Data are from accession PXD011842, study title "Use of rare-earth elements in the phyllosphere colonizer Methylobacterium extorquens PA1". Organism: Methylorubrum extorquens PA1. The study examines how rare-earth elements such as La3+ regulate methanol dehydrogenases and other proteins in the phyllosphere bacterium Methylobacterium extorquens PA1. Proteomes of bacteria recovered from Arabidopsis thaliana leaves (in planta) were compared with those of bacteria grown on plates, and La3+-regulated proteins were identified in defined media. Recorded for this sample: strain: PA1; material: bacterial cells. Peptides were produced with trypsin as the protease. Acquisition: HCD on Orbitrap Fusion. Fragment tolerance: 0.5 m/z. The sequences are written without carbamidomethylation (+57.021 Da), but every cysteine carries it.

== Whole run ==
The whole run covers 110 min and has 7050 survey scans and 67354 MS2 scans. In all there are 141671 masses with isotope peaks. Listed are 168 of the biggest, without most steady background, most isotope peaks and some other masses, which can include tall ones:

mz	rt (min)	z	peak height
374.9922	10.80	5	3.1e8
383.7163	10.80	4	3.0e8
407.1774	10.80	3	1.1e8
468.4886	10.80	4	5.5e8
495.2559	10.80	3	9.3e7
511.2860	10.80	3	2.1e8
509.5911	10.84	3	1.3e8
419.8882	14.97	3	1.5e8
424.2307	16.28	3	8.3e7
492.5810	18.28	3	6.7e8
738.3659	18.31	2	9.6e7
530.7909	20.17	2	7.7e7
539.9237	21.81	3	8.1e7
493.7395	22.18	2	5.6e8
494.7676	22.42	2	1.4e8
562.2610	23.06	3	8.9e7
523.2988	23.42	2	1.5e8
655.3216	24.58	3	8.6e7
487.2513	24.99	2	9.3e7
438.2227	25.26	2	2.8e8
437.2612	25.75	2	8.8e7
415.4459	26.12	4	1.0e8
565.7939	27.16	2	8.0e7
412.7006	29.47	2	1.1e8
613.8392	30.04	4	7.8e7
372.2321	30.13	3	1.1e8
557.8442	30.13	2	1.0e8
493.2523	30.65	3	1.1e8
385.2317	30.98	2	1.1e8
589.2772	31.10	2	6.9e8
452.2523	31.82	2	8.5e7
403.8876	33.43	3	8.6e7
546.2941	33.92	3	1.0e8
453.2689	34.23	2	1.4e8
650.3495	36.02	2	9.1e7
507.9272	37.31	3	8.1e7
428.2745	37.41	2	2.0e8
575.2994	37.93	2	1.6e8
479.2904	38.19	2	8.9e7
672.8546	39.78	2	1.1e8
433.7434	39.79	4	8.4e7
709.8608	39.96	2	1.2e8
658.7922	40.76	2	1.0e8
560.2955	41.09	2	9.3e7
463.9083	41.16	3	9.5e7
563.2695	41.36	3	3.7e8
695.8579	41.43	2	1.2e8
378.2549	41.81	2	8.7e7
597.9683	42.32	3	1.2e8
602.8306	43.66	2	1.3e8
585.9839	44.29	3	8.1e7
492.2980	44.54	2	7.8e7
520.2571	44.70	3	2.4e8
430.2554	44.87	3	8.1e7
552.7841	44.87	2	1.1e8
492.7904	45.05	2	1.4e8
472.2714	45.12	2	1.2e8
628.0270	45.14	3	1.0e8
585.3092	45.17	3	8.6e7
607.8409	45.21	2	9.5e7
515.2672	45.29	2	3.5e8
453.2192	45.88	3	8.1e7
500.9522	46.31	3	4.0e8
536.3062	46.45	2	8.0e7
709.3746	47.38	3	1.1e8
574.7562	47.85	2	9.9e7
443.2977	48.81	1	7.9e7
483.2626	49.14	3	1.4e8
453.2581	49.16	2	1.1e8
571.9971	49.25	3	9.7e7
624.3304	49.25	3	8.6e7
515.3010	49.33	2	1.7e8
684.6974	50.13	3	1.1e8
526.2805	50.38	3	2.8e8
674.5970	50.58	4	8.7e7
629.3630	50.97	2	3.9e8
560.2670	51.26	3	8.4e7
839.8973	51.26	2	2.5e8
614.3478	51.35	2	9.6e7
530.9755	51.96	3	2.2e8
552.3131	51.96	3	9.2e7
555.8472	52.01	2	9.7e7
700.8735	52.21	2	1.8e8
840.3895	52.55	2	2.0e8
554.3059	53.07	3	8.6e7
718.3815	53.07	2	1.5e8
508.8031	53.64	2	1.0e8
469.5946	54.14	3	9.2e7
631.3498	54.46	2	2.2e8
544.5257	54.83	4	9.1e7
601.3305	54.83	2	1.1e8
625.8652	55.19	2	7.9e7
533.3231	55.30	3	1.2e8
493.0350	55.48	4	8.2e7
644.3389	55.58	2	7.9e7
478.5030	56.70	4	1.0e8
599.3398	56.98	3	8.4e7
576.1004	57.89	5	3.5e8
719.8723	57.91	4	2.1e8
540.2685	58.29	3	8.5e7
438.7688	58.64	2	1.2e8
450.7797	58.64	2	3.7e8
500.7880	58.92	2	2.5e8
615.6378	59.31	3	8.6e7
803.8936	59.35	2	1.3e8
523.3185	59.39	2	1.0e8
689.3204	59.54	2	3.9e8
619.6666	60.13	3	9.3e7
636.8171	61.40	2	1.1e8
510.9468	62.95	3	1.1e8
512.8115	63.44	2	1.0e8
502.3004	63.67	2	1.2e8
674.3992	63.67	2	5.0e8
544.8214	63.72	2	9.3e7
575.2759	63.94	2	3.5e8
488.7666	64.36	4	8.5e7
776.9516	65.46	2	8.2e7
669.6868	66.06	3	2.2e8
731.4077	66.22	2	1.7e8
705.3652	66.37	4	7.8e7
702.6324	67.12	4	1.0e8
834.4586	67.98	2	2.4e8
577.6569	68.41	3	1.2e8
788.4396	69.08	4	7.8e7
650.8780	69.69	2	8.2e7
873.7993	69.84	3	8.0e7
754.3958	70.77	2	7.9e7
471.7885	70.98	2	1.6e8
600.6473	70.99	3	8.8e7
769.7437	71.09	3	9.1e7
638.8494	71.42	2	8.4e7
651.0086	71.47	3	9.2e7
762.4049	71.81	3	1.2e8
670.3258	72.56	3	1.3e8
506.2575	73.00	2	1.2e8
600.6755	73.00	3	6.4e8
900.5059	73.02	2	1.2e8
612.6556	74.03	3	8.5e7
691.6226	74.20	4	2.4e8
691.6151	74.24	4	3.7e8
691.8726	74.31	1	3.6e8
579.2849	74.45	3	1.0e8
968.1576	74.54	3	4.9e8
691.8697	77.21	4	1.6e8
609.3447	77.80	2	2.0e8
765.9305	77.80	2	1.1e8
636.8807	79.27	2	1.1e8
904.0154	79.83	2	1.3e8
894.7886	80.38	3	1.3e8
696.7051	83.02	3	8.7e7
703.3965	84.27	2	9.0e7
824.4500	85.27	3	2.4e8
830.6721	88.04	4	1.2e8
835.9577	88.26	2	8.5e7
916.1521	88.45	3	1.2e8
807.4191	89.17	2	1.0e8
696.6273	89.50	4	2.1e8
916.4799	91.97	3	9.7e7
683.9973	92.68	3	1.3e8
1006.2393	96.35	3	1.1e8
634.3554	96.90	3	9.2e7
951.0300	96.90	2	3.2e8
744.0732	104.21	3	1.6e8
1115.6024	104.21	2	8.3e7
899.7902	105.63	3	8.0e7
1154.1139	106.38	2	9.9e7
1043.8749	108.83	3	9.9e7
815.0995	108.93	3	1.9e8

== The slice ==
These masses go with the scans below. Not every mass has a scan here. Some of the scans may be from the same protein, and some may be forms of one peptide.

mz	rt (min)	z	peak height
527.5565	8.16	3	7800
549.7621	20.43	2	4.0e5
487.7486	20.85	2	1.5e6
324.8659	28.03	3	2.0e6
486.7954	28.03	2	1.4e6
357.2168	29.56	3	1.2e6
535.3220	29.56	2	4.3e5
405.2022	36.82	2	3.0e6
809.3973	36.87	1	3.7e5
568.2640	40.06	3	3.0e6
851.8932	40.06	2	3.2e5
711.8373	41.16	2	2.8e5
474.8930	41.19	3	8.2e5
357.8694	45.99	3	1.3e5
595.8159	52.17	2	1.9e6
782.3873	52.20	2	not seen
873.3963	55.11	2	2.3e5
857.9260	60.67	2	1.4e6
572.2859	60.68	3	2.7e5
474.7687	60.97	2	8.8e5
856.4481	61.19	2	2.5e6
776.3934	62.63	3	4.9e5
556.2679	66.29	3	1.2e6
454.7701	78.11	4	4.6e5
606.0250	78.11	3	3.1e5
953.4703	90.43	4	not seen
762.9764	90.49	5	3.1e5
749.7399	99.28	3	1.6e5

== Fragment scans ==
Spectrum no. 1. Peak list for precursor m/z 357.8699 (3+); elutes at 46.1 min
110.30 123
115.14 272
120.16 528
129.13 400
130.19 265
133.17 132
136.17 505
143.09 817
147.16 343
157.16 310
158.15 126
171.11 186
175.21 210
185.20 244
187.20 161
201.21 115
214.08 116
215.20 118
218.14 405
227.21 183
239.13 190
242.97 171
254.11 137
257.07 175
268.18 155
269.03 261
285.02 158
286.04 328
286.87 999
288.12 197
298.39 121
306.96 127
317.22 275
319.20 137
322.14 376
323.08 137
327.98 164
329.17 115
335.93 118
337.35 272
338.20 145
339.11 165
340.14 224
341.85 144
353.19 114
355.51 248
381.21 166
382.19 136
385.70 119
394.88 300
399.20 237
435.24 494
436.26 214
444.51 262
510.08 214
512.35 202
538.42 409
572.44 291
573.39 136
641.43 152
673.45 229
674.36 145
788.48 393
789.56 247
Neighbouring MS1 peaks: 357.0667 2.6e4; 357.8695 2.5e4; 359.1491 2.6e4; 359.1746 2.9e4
Assigned peaks: 120.16 Imm-F | 157.16 a2 or y1-H2O | 175.21 y1 | 185.20 b2 | 218.14 y3^2+ | 286.87 y4^2+ | 319.20 b6^2+ | 322.14 y2 | 337.35 y5^2+ | 394.88 y6^2+ | 399.20 b4 | 435.24 y3 | 444.51 y7^2+ | 572.44 y4 | 573.39 y4 isotope | 673.45 y5 | 788.48 y6 | 789.56 y6 isotope
Possible peptides:
- IAVDTHIFR | near certain, 99%
Source protein: Endonuclease III (nth, A0AAX3WM02, Methylorubrum extorquens)

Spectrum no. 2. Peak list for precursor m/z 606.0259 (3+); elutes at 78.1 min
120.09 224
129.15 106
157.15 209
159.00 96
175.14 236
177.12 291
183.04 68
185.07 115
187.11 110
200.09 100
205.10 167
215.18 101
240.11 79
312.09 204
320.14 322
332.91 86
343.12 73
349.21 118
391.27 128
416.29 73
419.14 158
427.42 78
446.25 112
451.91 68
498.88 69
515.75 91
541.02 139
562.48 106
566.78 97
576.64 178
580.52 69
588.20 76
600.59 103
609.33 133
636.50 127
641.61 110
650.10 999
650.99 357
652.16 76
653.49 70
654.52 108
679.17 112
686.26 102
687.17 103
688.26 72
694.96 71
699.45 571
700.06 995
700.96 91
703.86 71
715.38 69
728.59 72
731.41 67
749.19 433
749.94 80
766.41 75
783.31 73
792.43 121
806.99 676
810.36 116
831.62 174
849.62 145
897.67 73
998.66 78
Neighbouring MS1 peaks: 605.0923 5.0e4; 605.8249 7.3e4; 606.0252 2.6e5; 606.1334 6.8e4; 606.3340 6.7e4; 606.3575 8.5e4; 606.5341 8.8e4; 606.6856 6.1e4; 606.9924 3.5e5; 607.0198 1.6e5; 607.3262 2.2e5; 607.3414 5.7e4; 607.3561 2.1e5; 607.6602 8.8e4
Assigned peaks: 120.09 Imm-F | 157.15 y1-H2O | 175.14 y1 | 177.12 a2 | 187.11 b2-H2O | 205.10 b2 | 320.14 b3 | 416.29 y3 | 419.14 b4 | 427.42 y7^2+ | 541.02 y9^2+ | 576.64 y10^2+ | 650.10 y11^2+ | 699.45 y12^2+ | 749.19 y13^2+ | 806.99 y14^2+
Possible peptides:
- GFDVVFANILARPLKR | near certain, 99%
Source protein: Ribosomal protein L11 methyltransferase (prmA, A0AAX3WGF6, Methylorubrum extorquens)

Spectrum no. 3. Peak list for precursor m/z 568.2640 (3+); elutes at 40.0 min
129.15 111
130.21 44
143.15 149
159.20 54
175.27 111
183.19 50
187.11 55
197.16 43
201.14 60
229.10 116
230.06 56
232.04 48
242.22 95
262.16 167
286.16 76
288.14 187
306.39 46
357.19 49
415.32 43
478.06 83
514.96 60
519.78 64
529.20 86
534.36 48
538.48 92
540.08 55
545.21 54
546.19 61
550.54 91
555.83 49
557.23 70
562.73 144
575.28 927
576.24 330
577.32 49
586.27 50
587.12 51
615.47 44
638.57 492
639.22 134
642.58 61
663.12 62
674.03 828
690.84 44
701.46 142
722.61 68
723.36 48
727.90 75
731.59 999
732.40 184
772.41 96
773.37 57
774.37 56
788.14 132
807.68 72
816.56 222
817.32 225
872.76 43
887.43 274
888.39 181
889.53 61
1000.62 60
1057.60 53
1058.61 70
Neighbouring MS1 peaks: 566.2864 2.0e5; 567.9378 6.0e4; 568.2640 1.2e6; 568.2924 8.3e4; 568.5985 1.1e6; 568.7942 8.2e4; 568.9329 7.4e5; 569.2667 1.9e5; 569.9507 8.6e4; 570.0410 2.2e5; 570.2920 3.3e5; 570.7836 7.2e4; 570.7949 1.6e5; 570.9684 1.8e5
Assigned peaks: 129.15 b2 | 159.20 Imm-W | 175.27 y1 | 242.22 b3 | 262.16 y2 | 288.14 y5^2+ | 357.19 b4 | 555.83 b10-H2O^2+ | 575.28 y5 | 576.24 y5 isotope | 638.57 y10^2+ | 674.03 y11^2+ | 731.59 y12^2+ | 788.14 y13^2+ | 816.56 y14^2+
Possible peptides:
- AGLDAWRDQDPSESR | near certain, 99%
Source protein: Flagellar motor protein MotA (BK022_09820, A0A1S1P1C1, Methylorubrum extorquens)

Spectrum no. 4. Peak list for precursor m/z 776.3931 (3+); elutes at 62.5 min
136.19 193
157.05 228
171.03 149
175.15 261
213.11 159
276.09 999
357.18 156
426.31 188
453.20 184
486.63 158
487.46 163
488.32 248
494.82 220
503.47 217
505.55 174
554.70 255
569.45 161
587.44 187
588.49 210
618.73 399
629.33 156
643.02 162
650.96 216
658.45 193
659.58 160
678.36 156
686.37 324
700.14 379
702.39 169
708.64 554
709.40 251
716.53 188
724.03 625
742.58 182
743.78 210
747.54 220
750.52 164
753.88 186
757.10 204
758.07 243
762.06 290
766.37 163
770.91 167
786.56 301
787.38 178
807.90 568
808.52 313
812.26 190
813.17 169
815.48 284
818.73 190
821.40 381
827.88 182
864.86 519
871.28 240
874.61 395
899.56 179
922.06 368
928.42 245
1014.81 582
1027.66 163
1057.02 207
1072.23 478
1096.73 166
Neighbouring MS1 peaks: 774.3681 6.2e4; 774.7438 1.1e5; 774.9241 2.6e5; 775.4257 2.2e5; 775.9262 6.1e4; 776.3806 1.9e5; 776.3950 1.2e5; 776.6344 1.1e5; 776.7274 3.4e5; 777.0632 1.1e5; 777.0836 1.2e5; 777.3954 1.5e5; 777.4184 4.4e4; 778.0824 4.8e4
Assigned peaks: 136.19 Imm-Y | 157.05 a2 or y1-H2O | 175.15 y1 | 276.09 y2 | 357.18 b4 | 488.32 y4 | 569.45 b11^2+ | 587.44 y5 | 618.73 b12^2+ | 686.37 y6 | 700.14 b13^2+ | 702.39 y12^2+ | 757.10 b14^2+ | 807.90 y14^2+ | 815.48 y7 | 821.40 b15^2+ | 864.86 y15^2+ | 871.28 b16^2+ | 922.06 y16^2+ | 928.42 y8 | 1014.81 y18^2+ | 1072.23 y19^2+
Possible peptides:
- SPDGQDLPNRGVYLEVVPDTR | near certain, 99%
Source protein: SRPBCC family protein (KEC54_22905, A0AAX3WCJ0, Methylorubrum extorquens)

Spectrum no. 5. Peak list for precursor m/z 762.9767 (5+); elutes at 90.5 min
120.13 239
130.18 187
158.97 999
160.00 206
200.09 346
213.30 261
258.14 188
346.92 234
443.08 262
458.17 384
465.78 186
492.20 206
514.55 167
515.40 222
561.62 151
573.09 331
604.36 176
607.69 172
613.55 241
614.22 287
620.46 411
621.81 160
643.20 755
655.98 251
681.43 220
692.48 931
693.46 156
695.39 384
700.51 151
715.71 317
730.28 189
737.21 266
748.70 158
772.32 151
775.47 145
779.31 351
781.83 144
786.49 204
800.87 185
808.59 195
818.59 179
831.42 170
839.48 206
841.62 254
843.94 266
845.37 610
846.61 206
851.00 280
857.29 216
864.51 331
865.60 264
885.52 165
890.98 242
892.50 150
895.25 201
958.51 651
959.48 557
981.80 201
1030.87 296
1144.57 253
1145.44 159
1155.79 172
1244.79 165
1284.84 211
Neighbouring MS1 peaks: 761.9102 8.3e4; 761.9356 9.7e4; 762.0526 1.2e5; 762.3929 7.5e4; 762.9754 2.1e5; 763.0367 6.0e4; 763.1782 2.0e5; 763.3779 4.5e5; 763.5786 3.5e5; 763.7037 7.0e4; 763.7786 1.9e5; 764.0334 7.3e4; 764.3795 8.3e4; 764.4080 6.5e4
Assigned peaks: 120.13 Imm-F | 346.92 y6^2+ | 458.17 y4 | 573.09 b10^2+ | 692.48 y6 | 693.46 y6 isotope | 845.37 b8 | 864.51 y8 | 958.51 b9 | 981.80 b17^2+ or y18^2+ | 1144.57 b10 | 1145.44 b10 isotope | 1284.84 y23^2+
Possible peptides:
- TGHDTADFIWVPDYDDLRGPNVFTTLTAPHPVSR | very likely, 90%
Source protein: Nucleoside-diphosphate sugar epimerase (TK0001_5078, A0A2N9AWH9, Methylorubrum extorquens)

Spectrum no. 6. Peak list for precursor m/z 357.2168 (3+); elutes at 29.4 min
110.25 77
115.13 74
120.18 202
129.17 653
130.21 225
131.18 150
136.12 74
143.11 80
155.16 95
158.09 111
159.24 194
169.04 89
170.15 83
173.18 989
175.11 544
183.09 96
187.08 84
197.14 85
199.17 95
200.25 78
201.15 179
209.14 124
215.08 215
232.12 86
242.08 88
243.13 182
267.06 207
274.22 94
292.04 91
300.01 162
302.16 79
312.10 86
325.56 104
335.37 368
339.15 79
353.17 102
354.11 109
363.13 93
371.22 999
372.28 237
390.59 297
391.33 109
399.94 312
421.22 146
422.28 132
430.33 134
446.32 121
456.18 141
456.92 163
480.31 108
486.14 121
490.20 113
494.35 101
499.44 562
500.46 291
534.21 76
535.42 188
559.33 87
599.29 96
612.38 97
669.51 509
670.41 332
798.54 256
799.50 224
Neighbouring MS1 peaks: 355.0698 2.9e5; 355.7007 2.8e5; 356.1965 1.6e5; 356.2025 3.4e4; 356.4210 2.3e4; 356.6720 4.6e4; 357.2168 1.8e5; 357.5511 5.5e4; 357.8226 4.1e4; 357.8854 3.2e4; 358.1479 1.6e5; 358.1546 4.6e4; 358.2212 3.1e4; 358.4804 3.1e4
Assigned peaks: 159.24 b2 | 175.11 y1 | 274.22 y2 | 335.37 y6^2+ | 371.22 y3 | 372.28 y3 isotope | 399.94 y7^2+ | 499.44 y4 | 612.38 y5 | 669.51 y6 | 798.54 y7
Possible peptides:
- ASLEGLKPVR | near certain, 99%
Source protein: Ribosomal protein L11 methyltransferase (prmA, A0AAX3WGF6, Methylorubrum extorquens)

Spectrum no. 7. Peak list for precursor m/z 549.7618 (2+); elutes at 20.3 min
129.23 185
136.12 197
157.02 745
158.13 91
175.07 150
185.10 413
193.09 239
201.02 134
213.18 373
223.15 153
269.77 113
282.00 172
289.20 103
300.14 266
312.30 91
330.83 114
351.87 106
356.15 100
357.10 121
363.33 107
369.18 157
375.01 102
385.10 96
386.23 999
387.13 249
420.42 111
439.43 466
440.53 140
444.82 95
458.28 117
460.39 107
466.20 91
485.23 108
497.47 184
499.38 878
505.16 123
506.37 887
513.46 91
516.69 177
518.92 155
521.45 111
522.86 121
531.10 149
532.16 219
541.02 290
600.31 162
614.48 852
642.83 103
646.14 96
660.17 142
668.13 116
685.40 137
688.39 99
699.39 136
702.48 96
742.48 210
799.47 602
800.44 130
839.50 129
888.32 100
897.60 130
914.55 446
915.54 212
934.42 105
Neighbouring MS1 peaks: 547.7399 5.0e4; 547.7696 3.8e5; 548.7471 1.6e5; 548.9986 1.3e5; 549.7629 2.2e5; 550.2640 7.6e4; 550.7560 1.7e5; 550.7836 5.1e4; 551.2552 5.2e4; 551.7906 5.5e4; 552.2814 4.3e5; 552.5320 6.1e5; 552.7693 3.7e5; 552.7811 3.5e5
Assigned peaks: 157.02 a2 | 175.07 y1 | 185.10 b2 | 289.20 y2 | 300.14 b3 | 357.10 b4 | 386.23 y3 | 387.13 y3 isotope | 485.23 b5 | 499.38 y4 | 506.37 y9^2+ | 541.02 precursor-H2O^2+ | 600.31 b6 | 614.48 y5 | 742.48 y6 | 799.47 y7 | 800.44 y7 isotope | 914.55 y8 | 915.54 y8 isotope
Possible peptides:
- SPDGQDLPNR | near certain, 99%
Source protein: SRPBCC family protein (KEC54_22905, A0AAX3WCJ0, Methylorubrum extorquens)

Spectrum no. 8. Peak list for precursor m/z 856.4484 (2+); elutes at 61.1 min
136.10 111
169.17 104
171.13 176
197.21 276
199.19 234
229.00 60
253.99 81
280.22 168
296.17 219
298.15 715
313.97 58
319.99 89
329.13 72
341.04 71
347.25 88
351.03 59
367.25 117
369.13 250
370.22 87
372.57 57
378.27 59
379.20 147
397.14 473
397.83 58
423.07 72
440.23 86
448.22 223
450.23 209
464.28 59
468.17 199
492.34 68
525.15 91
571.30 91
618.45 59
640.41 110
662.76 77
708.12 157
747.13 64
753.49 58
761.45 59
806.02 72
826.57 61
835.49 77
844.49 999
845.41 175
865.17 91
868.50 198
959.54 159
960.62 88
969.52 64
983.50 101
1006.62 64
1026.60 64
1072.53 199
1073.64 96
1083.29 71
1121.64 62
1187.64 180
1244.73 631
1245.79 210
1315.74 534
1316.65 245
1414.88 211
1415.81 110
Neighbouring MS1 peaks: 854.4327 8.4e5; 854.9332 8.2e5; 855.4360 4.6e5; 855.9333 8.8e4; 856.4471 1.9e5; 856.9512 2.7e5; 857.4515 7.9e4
Assigned peaks: 171.13 a2 | 199.19 b2 | 280.22 b3-H2O | 298.15 b3 | 329.13 y3-H2O | 347.25 y3 | 379.20 b4-H2O | 397.14 b4 | 423.07 y8^2+ | 440.23 a5 | 448.22 y4 | 450.23 b5-H2O | 468.17 b5 | 525.15 b6 | 618.45 y6 | 640.41 b7 | 708.12 y14^2+ | 753.49 b8 | 806.02 y16^2+ | 826.57 y8-H2O | 844.49 y8 | 845.41 y8 isotope | 868.50 b9 | 959.54 y9 | 960.62 y9 isotope | 1072.53 y10 | 1073.64 y10 isotope | 1187.64 y11 | 1244.73 y12 | 1245.79 y12 isotope | 1315.74 y13 | 1316.65 y13 isotope | 1414.88 y14 | 1415.81 y14 isotope
Possible peptides:
- TPVVAGDLDPEAVTTAR | near certain, 99%
Source protein: Ribosomal protein L11 methyltransferase (prmA, A0AAX3WGF6, Methylorubrum extorquens)

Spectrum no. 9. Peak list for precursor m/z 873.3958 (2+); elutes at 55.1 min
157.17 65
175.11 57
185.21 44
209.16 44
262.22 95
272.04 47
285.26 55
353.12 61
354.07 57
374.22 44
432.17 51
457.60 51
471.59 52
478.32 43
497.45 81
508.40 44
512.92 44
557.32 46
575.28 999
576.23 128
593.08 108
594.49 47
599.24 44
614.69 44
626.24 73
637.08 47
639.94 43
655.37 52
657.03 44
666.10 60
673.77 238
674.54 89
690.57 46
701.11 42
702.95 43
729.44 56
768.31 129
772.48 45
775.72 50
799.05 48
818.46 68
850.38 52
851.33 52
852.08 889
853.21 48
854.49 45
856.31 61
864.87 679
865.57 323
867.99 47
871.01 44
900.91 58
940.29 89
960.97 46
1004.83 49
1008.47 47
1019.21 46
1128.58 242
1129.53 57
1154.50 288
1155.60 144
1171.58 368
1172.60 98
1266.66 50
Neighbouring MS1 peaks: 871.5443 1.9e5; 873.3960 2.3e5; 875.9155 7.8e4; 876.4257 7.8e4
Relative to scan 3, this peptide measures about 43.01 Da heavier. Shared peaks include that scan's y1, y2, y5 and y11^2+. Shifted by that mass: that scan's b3 to 285.26.
Assigned peaks: 157.17 y1-H2O | 175.11 y1 | 262.22 y2 | 285.26 b3 | 374.22 y3-NH3 | 478.32 y4 | 557.32 y5-H2O | 575.28 y5 | 576.23 y5 isotope | 673.77 y11^2+ | 818.46 y7 | 864.87 precursor-H2O^2+ | 1154.50 b10-NH3 | 1155.60 b10-NH3 isotope | 1171.58 b10 | 1172.60 b10 isotope
Possible peptides:
- (carb)-AGLDAWRDQDPSESR | likely, 70%
Source protein: Flagellar motor protein MotA (BK022_09820, A0A1S1P1C1, Methylorubrum extorquens), if the peptide is right

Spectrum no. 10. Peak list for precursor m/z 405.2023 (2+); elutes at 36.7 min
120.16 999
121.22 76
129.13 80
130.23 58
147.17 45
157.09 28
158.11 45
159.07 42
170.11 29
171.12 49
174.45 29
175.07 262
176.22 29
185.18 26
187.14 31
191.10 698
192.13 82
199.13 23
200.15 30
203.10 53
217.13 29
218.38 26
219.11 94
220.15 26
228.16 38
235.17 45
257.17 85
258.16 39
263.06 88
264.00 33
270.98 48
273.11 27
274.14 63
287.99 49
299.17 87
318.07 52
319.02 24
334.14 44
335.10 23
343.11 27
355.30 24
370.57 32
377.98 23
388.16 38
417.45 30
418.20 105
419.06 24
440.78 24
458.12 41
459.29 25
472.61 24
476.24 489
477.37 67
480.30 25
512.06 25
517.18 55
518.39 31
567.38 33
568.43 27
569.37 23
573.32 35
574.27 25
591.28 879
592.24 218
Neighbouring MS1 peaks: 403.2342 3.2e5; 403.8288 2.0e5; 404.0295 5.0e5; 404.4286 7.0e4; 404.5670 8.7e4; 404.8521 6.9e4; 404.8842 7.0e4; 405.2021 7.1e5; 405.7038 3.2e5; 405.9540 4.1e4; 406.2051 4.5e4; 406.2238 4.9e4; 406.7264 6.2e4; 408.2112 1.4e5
Assigned peaks: 120.16 Imm-F | 157.09 y1-H2O | 158.11 y1-NH3 | 175.07 y1 | 191.10 a2 | 219.11 b2 | 257.17 y2-NH3 | 274.14 y2 | 334.14 b3 | 476.24 y4 | 477.37 y4 isotope | 591.28 y5 | 592.24 y5 isotope
Possible peptides:
- AFDAMVR | very likely, 95%
Source protein: Flagellar motor protein MotA (BK022_09820, A0A1S1P1C1, Methylorubrum extorquens)

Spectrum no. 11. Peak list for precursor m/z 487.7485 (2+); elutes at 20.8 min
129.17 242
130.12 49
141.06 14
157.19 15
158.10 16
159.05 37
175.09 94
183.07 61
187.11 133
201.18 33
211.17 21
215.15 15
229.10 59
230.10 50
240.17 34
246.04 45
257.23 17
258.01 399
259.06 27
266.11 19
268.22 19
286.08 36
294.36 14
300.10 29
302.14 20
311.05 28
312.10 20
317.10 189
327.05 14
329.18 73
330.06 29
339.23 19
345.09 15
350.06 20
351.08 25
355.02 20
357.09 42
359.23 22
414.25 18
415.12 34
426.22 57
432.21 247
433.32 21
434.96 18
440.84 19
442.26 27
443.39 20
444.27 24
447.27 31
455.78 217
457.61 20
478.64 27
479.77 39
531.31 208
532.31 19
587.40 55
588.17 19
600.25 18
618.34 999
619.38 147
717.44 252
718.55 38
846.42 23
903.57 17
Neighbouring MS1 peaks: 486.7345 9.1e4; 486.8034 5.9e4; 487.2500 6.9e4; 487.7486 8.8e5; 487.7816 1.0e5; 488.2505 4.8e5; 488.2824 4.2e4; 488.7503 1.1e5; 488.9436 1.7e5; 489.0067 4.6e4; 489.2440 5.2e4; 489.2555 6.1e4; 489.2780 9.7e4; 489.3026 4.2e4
Assigned peaks: 129.17 b2 | 175.09 y1 | 229.10 y2-NH3 | 240.17 b3-H2O | 246.04 y2 | 258.01 b3 | 300.10 y3-NH3 | 317.10 y3 | 329.18 a4 | 357.09 b4 | 359.23 y7^2+ | 426.22 b5-H2O | 432.21 y4 | 433.32 y4 isotope | 444.27 b5 | 531.31 y5 | 532.31 y5 isotope | 618.34 y6 | 619.38 y6 isotope | 717.44 y7 | 718.55 y7 isotope | 846.42 y8
Possible peptides:
- AGEVSVDAAR | near certain, 99%
Source protein: Ribonuclease T2 (KEC54_04595, A0AAX3WK43, Methylorubrum extorquens)

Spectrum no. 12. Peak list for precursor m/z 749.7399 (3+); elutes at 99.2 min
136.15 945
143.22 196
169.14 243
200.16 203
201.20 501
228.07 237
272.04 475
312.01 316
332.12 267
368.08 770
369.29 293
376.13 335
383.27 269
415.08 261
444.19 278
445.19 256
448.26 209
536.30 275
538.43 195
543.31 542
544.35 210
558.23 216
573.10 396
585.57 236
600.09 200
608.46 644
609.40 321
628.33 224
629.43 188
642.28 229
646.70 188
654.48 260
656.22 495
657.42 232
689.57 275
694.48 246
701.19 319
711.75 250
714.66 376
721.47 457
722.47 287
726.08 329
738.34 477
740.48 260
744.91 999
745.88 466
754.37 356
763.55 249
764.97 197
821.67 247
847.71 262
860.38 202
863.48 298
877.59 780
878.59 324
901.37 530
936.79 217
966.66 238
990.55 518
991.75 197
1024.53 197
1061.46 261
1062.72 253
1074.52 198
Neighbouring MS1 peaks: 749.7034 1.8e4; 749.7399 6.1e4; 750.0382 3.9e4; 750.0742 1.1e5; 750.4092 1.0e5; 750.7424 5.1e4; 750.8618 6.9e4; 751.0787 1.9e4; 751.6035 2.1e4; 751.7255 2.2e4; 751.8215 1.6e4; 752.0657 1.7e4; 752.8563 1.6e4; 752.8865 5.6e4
Assigned peaks: 136.15 Imm-Y | 143.22 b2 | 332.12 y3 | 543.31 b6 | 544.35 b6 isotope | 608.46 y5 | 609.40 y5 isotope | 628.33 a7 | 714.66 b15^2+ | 721.47 y6 | 877.59 y8 | 878.59 y8 isotope | 990.55 y9
Possible peptides:
- AAAEAEIPAAQYALGVLYLQGK | very likely, 90%
Source protein: Sel1 repeat family protein (KEC54_13315, A0AAX3WPY2, Methylorubrum extorquens)

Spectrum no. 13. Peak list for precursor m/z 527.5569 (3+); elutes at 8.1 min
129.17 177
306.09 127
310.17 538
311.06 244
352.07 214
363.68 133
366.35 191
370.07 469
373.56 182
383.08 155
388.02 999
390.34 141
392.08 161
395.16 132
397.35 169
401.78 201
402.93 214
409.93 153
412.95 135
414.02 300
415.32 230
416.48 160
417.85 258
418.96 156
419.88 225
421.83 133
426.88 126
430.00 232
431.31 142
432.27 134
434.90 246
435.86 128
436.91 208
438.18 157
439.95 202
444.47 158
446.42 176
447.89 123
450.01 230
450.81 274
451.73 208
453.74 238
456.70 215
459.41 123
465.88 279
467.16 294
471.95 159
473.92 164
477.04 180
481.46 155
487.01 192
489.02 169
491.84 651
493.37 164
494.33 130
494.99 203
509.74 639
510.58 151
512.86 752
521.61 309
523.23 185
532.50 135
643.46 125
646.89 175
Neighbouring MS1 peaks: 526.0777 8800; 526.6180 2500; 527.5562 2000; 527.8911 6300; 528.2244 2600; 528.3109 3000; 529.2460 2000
Assigned peaks: none
Possible peptides: not identified

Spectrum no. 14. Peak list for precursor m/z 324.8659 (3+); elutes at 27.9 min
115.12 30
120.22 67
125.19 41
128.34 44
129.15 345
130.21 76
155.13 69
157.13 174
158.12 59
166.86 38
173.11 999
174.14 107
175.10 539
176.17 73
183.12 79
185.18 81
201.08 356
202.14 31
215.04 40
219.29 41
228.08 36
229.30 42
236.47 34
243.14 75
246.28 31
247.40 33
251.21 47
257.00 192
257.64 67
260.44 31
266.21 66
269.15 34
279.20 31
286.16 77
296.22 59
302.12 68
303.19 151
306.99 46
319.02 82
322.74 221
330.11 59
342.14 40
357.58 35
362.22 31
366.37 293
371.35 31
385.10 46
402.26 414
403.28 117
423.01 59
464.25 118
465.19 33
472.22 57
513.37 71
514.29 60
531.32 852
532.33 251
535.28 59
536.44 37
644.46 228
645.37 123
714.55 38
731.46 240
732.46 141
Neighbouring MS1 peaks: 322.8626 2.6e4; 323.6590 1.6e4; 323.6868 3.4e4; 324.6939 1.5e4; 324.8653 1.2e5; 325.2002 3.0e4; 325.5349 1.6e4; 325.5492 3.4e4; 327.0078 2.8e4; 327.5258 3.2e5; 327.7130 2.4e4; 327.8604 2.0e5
Assigned peaks: 129.15 b2 | 157.13 y1-H2O | 175.10 y1 | 266.21 y4^2+ | 303.19 y2 | 319.02 precursor-H2O^3+ | 322.74 y5^2+ | 366.37 y6^2+ | 402.26 y3 | 403.28 y3 isotope | 531.32 y4 | 532.33 y4 isotope | 644.46 y5 | 645.37 y5 isotope | 731.46 y6 | 732.46 y6 isotope
Possible peptides:
- GALSLEVKR | near certain, 99%
Source protein: Flagellar motor protein MotA (BK022_09820, A0A1S1P1C1, Methylorubrum extorquens)

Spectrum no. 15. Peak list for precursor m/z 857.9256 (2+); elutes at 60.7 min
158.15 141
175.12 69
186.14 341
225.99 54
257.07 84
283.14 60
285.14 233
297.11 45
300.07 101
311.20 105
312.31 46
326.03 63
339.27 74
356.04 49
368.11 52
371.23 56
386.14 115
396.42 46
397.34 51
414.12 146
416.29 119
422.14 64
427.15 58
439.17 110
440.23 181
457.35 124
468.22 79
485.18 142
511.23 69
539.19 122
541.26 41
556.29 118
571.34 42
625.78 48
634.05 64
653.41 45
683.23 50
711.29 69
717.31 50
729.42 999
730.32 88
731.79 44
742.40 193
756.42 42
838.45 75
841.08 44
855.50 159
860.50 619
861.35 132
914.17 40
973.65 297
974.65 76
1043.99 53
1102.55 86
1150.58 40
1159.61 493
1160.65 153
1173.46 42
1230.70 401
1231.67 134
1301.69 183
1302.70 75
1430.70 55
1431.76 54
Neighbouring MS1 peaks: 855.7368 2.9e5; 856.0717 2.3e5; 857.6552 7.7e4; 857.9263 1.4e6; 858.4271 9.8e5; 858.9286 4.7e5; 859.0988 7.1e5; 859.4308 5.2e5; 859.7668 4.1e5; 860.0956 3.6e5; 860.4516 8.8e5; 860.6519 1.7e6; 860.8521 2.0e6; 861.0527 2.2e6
Assigned peaks: 158.15 a2 or y1-NH3 | 175.12 y1 | 186.14 b2 | 257.07 a3 | 285.14 b3 | 386.14 a4 | 397.34 b4-NH3 | 414.12 b4 | 416.29 y4 | 457.35 a5 | 468.22 b5-NH3 | 485.18 b5 | 539.19 b6-NH3 | 556.29 b6 | 571.34 y11-H2O^2+ | 729.42 y7 | 730.32 y7 isotope | 742.40 b8 | 756.42 y15-H2O^2+ | 838.45 b9-NH3 | 855.50 b9 | 860.50 y8 | 861.35 y8 isotope | 973.65 y9 | 974.65 y9 isotope | 1102.55 y10 | 1159.61 y11 | 1160.65 y11 isotope | 1230.70 y12 | 1231.67 y12 isotope | 1301.69 y13 | 1302.70 y13 isotope | 1430.70 y14 | 1431.76 y14 isotope
Possible peptides:
- NAVEAAGEIMPSEGLAR | near certain, 99%
Source protein: Ribonuclease T2 (KEC54_04595, A0AAX3WK43, Methylorubrum extorquens)

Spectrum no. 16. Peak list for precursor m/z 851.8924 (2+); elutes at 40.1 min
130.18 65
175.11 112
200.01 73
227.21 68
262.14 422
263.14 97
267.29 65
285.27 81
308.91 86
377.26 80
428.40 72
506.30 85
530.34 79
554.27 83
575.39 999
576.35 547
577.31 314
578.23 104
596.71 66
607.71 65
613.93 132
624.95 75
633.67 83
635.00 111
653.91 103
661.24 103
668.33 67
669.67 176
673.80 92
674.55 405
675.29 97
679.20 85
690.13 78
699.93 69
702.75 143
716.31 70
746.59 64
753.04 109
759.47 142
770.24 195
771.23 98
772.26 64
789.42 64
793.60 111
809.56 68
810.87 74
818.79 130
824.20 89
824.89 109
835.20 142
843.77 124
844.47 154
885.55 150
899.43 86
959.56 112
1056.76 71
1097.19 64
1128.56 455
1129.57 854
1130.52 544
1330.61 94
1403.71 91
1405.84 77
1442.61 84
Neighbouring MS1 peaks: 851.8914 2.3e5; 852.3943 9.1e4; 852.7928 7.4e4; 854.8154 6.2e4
Same neutral mass as scan 3, at another charge and at about the same time. Recurring here: scan 3's y1, y2, y5 and y11^2+.
Assigned peaks: 175.11 y1 | 262.14 y2 | 428.40 b5 | 575.39 y5 | 673.80 y11^2+ | 690.13 y6 | 770.24 b7 | 771.23 b7 isotope | 843.77 precursor-NH3^2+ | 885.55 b8 | 1128.56 b10
Possible peptides:
- AGLDAWRDQDPSESR | near certain, 99%
Source protein: Flagellar motor protein MotA (BK022_09820, A0A1S1P1C1, Methylorubrum extorquens)

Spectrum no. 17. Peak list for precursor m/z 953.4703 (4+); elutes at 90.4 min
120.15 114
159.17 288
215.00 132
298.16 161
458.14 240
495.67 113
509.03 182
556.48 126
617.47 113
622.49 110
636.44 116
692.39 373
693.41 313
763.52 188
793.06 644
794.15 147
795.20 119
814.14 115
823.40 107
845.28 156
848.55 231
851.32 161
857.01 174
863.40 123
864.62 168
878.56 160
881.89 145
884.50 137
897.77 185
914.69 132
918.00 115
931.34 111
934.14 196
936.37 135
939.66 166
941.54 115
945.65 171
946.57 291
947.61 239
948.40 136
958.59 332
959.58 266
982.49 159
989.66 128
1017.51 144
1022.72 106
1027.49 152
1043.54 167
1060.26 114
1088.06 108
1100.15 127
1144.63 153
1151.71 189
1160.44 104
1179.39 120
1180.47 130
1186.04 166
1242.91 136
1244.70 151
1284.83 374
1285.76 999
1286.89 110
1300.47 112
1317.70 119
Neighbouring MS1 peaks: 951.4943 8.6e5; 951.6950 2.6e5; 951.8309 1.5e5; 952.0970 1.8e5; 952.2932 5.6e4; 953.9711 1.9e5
The same neutral mass as scan 5, at another charge and at about the same time. Recurring here: that scan's b8, b9, b10, y6, y8 and y23^2+.
Assigned peaks: 120.15 Imm-F | 622.49 b11^2+ | 692.39 y6 | 763.52 y7 | 845.28 b8 | 857.01 y23^3+ | 864.62 y8 | 958.59 b9 | 982.49 y18^2+ | 1144.63 b10 | 1284.83 y23^2+
Possible peptides:
- TGHDTADFIWVPDYDDLRGPNVFTTLTAPHPVSR | near certain, 99%
Source protein: Nucleoside-diphosphate sugar epimerase (TK0001_5078, A0A2N9AWH9, Methylorubrum extorquens)

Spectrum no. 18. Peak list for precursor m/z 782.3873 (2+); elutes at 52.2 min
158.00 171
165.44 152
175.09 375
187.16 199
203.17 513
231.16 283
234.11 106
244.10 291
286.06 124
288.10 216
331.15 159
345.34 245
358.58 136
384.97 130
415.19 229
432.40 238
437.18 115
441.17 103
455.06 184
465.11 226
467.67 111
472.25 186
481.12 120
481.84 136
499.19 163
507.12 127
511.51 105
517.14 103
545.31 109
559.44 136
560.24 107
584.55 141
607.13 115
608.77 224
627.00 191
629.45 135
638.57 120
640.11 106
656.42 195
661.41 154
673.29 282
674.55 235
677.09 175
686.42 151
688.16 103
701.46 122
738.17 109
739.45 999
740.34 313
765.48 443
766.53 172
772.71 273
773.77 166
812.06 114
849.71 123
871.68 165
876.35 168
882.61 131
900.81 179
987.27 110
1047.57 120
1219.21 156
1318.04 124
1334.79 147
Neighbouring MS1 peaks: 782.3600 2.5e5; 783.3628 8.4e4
Assigned peaks: 203.17 a2 | 231.16 b2 | 244.10 y2 | 345.34 y3 | 432.40 y4 | 499.19 b5-H2O | 517.14 b5 | 545.31 y5 | 656.42 y6-NH3 | 673.29 y6 | 772.71 y7 | 882.61 y8-H2O | 900.81 y8 | 1047.57 y9
Possible peptides:
- TEDGNFQVQLSTPK | near certain, 99%
Source protein: Organic hydroperoxide resistance protein (KEC54_14110, A0AAX3W8M6, Methylorubrum extorquens)

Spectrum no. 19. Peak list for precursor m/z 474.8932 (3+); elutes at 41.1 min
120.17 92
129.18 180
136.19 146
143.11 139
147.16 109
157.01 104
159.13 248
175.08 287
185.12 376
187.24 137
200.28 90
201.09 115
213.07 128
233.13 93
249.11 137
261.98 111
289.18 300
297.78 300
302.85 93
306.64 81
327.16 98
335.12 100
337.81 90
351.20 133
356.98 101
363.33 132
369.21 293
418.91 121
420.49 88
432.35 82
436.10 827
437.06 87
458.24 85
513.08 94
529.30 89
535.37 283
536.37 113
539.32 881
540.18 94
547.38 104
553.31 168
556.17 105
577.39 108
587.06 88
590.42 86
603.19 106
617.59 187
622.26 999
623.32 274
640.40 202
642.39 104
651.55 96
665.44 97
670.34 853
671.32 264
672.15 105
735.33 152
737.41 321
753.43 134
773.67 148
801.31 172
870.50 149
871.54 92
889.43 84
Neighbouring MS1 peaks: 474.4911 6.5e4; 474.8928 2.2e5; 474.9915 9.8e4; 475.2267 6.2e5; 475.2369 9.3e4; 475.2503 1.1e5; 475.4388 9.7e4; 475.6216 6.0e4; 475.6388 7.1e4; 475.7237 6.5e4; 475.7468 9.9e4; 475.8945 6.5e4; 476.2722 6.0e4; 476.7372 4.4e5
Assigned peaks: 143.11 a2 | 175.08 y1 | 327.16 b3 | 335.12 y2 | 436.10 y3 | 437.06 y3 isotope | 535.37 y4 | 536.37 y4 isotope | 539.32 b5 | 540.18 b5 isotope | 622.26 y5 | 623.32 y5 isotope | 670.34 b6 | 671.32 b6 isotope | 801.31 b7
Possible peptides:
- GLRPDMMSVTCR | near certain, 99%
Source protein: Ribonuclease T2 (KEC54_04595, A0AAX3WK43, Methylorubrum extorquens)

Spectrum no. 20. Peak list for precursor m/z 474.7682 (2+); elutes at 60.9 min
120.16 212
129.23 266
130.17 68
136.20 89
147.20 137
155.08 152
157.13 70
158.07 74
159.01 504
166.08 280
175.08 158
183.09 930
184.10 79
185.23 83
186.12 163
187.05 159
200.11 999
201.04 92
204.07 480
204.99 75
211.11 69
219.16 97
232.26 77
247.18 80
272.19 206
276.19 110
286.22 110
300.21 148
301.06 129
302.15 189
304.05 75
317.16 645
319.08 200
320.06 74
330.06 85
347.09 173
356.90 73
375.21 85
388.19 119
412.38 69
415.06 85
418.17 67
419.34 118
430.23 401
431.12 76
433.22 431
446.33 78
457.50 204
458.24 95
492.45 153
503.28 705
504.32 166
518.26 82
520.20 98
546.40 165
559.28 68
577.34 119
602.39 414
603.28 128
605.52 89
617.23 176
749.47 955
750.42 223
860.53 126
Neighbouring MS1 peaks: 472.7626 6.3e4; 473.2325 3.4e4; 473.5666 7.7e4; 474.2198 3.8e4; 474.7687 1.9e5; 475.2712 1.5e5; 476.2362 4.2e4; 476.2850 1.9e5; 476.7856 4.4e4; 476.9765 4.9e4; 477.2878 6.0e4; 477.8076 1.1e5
Assigned peaks: 120.16 Imm-F | 147.20 y1 | 159.01 Imm-W | 183.09 b2-NH3 | 186.12 y2-H2O | 200.11 b2 | 204.07 y2 | 300.21 y3-NH3 | 317.16 y3 | 319.08 a3 | 330.06 b3-NH3 | 347.09 b3 | 375.21 y6^2+ | 418.17 a4 | 446.33 b4 | 503.28 y4 | 504.32 y4 isotope | 602.39 y5 | 603.28 y5 isotope | 749.47 y6 | 750.42 y6 isotope
Possible peptides:
- AQFVWLGK | very likely, 90%

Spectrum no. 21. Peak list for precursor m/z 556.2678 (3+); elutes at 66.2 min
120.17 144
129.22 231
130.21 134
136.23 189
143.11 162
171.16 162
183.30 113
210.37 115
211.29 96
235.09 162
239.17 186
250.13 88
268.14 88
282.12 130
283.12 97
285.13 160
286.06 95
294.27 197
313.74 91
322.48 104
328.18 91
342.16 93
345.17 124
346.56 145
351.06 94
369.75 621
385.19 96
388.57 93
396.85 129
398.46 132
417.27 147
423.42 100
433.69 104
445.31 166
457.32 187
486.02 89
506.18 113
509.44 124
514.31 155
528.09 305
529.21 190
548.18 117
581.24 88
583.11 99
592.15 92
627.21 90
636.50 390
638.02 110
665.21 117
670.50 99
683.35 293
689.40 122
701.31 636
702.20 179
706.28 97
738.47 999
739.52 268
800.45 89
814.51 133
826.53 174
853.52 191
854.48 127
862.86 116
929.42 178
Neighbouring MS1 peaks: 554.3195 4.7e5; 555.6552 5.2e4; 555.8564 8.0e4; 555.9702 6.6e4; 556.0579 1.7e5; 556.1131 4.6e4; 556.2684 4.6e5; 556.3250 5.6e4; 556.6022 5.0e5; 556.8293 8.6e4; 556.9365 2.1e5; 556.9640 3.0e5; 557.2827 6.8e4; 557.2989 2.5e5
Assigned peaks: 120.17 Imm-F | 136.23 Imm-Y | 239.17 b2 | 294.27 y2 | 369.75 y6^2+ | 457.32 y3 | 683.35 b7-H2O | 701.31 b7 | 702.20 b7 isotope | 738.47 y6 | 739.52 y6 isotope | 853.52 y7 | 854.48 y7 isotope | 929.42 b9
Possible peptides:
- THGTCSGLDPLAYFK | near certain, 99%
Source protein: Ribonuclease T2 (KEC54_04595, A0AAX3WK43, Methylorubrum extorquens)

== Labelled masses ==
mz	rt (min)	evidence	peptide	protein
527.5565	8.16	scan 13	unlabelled	-
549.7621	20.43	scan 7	SPDGQDLPNR	SRPBCC family protein (A0AAX3WCJ0)
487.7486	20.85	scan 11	AGEVSVDAAR	Ribonuclease T2 (A0AAX3WK43)
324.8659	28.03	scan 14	GALSLEVKR	Flagellar motor protein MotA (A0A1S1P1C1)
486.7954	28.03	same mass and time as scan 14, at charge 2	GALSLEVKR	Flagellar motor protein MotA (A0A1S1P1C1)
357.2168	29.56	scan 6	ASLEGLKPVR	prmA
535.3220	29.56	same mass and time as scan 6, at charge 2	ASLEGLKPVR	prmA
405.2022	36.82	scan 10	AFDAMVR	Flagellar motor protein MotA (A0A1S1P1C1)
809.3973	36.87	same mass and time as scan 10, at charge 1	AFDAMVR	Flagellar motor protein MotA (A0A1S1P1C1)
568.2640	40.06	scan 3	AGLDAWRDQDPSESR	Flagellar motor protein MotA (A0A1S1P1C1)
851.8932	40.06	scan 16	AGLDAWRDQDPSESR	Flagellar motor protein MotA (A0A1S1P1C1)
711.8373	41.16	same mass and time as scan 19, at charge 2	GLRPDMMSVTCR	Ribonuclease T2 (A0AAX3WK43)
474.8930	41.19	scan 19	GLRPDMMSVTCR	Ribonuclease T2 (A0AAX3WK43)
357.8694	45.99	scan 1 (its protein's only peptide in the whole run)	IAVDTHIFR	nth (rests on one peptide)
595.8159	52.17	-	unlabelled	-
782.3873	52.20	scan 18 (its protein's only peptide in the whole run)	TEDGNFQVQLSTPK	Organic hydroperoxide resistance protein (A0AAX3W8M6) (rests on one peptide)
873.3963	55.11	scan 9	(carb)-AGLDAWRDQDPSESR (uncertain)	Flagellar motor protein MotA (A0A1S1P1C1), if the peptide is right
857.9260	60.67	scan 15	NAVEAAGEIMPSEGLAR	Ribonuclease T2 (A0AAX3WK43)
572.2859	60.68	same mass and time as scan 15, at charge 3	NAVEAAGEIMPSEGLAR	Ribonuclease T2 (A0AAX3WK43)
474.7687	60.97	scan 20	AQFVWLGK	-
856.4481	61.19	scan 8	TPVVAGDLDPEAVTTAR	prmA
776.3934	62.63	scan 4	SPDGQDLPNRGVYLEVVPDTR	SRPBCC family protein (A0AAX3WCJ0)
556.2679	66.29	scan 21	THGTCSGLDPLAYFK	Ribonuclease T2 (A0AAX3WK43)
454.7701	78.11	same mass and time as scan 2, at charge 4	GFDVVFANILARPLKR	prmA
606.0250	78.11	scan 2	GFDVVFANILARPLKR	prmA
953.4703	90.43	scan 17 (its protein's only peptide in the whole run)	TGHDTADFIWVPDYDDLRGPNVFTTLTAPHPVSR	Nucleoside-diphosphate sugar epimerase (A0A2N9AWH9) (rests on one peptide)
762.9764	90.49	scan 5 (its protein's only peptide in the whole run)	TGHDTADFIWVPDYDDLRGPNVFTTLTAPHPVSR	Nucleoside-diphosphate sugar epimerase (A0A2N9AWH9) (rests on one peptide)
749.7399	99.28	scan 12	AAAEAEIPAAQYALGVLYLQGK	Sel1 repeat family protein (A0AAX3WPY2)

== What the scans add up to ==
- Scans 2, 6 and 8: 3 peptides of Ribosomal protein L11 methyltransferase (prmA, A0AAX3WGF6, Methylorubrum extorquens). These scans cover residues 95-104, 181-197 and 227-242 of its 305 residues.
- Scans 3, 10, 14 and 16: 3 peptides of Flagellar motor protein MotA (BK022_09820, A0A1S1P1C1, Methylorubrum extorquens). These scans cover residues 64-70, 89-103 and 116-124 of its 233 residues. Scan 9 may belong here too.
- Scans 4 and 7: 2 peptides of SRPBCC family protein (KEC54_22905, A0AAX3WCJ0, Methylorubrum extorquens). These scans cover residues 63-83 of its 155 residues.
- Scans 11, 15, 19 and 21: 4 peptides of Ribonuclease T2 (KEC54_04595, A0AAX3WK43, Methylorubrum extorquens). These scans cover residues 99-115, 120-134, 173-184 and 215-224 of its 224 residues.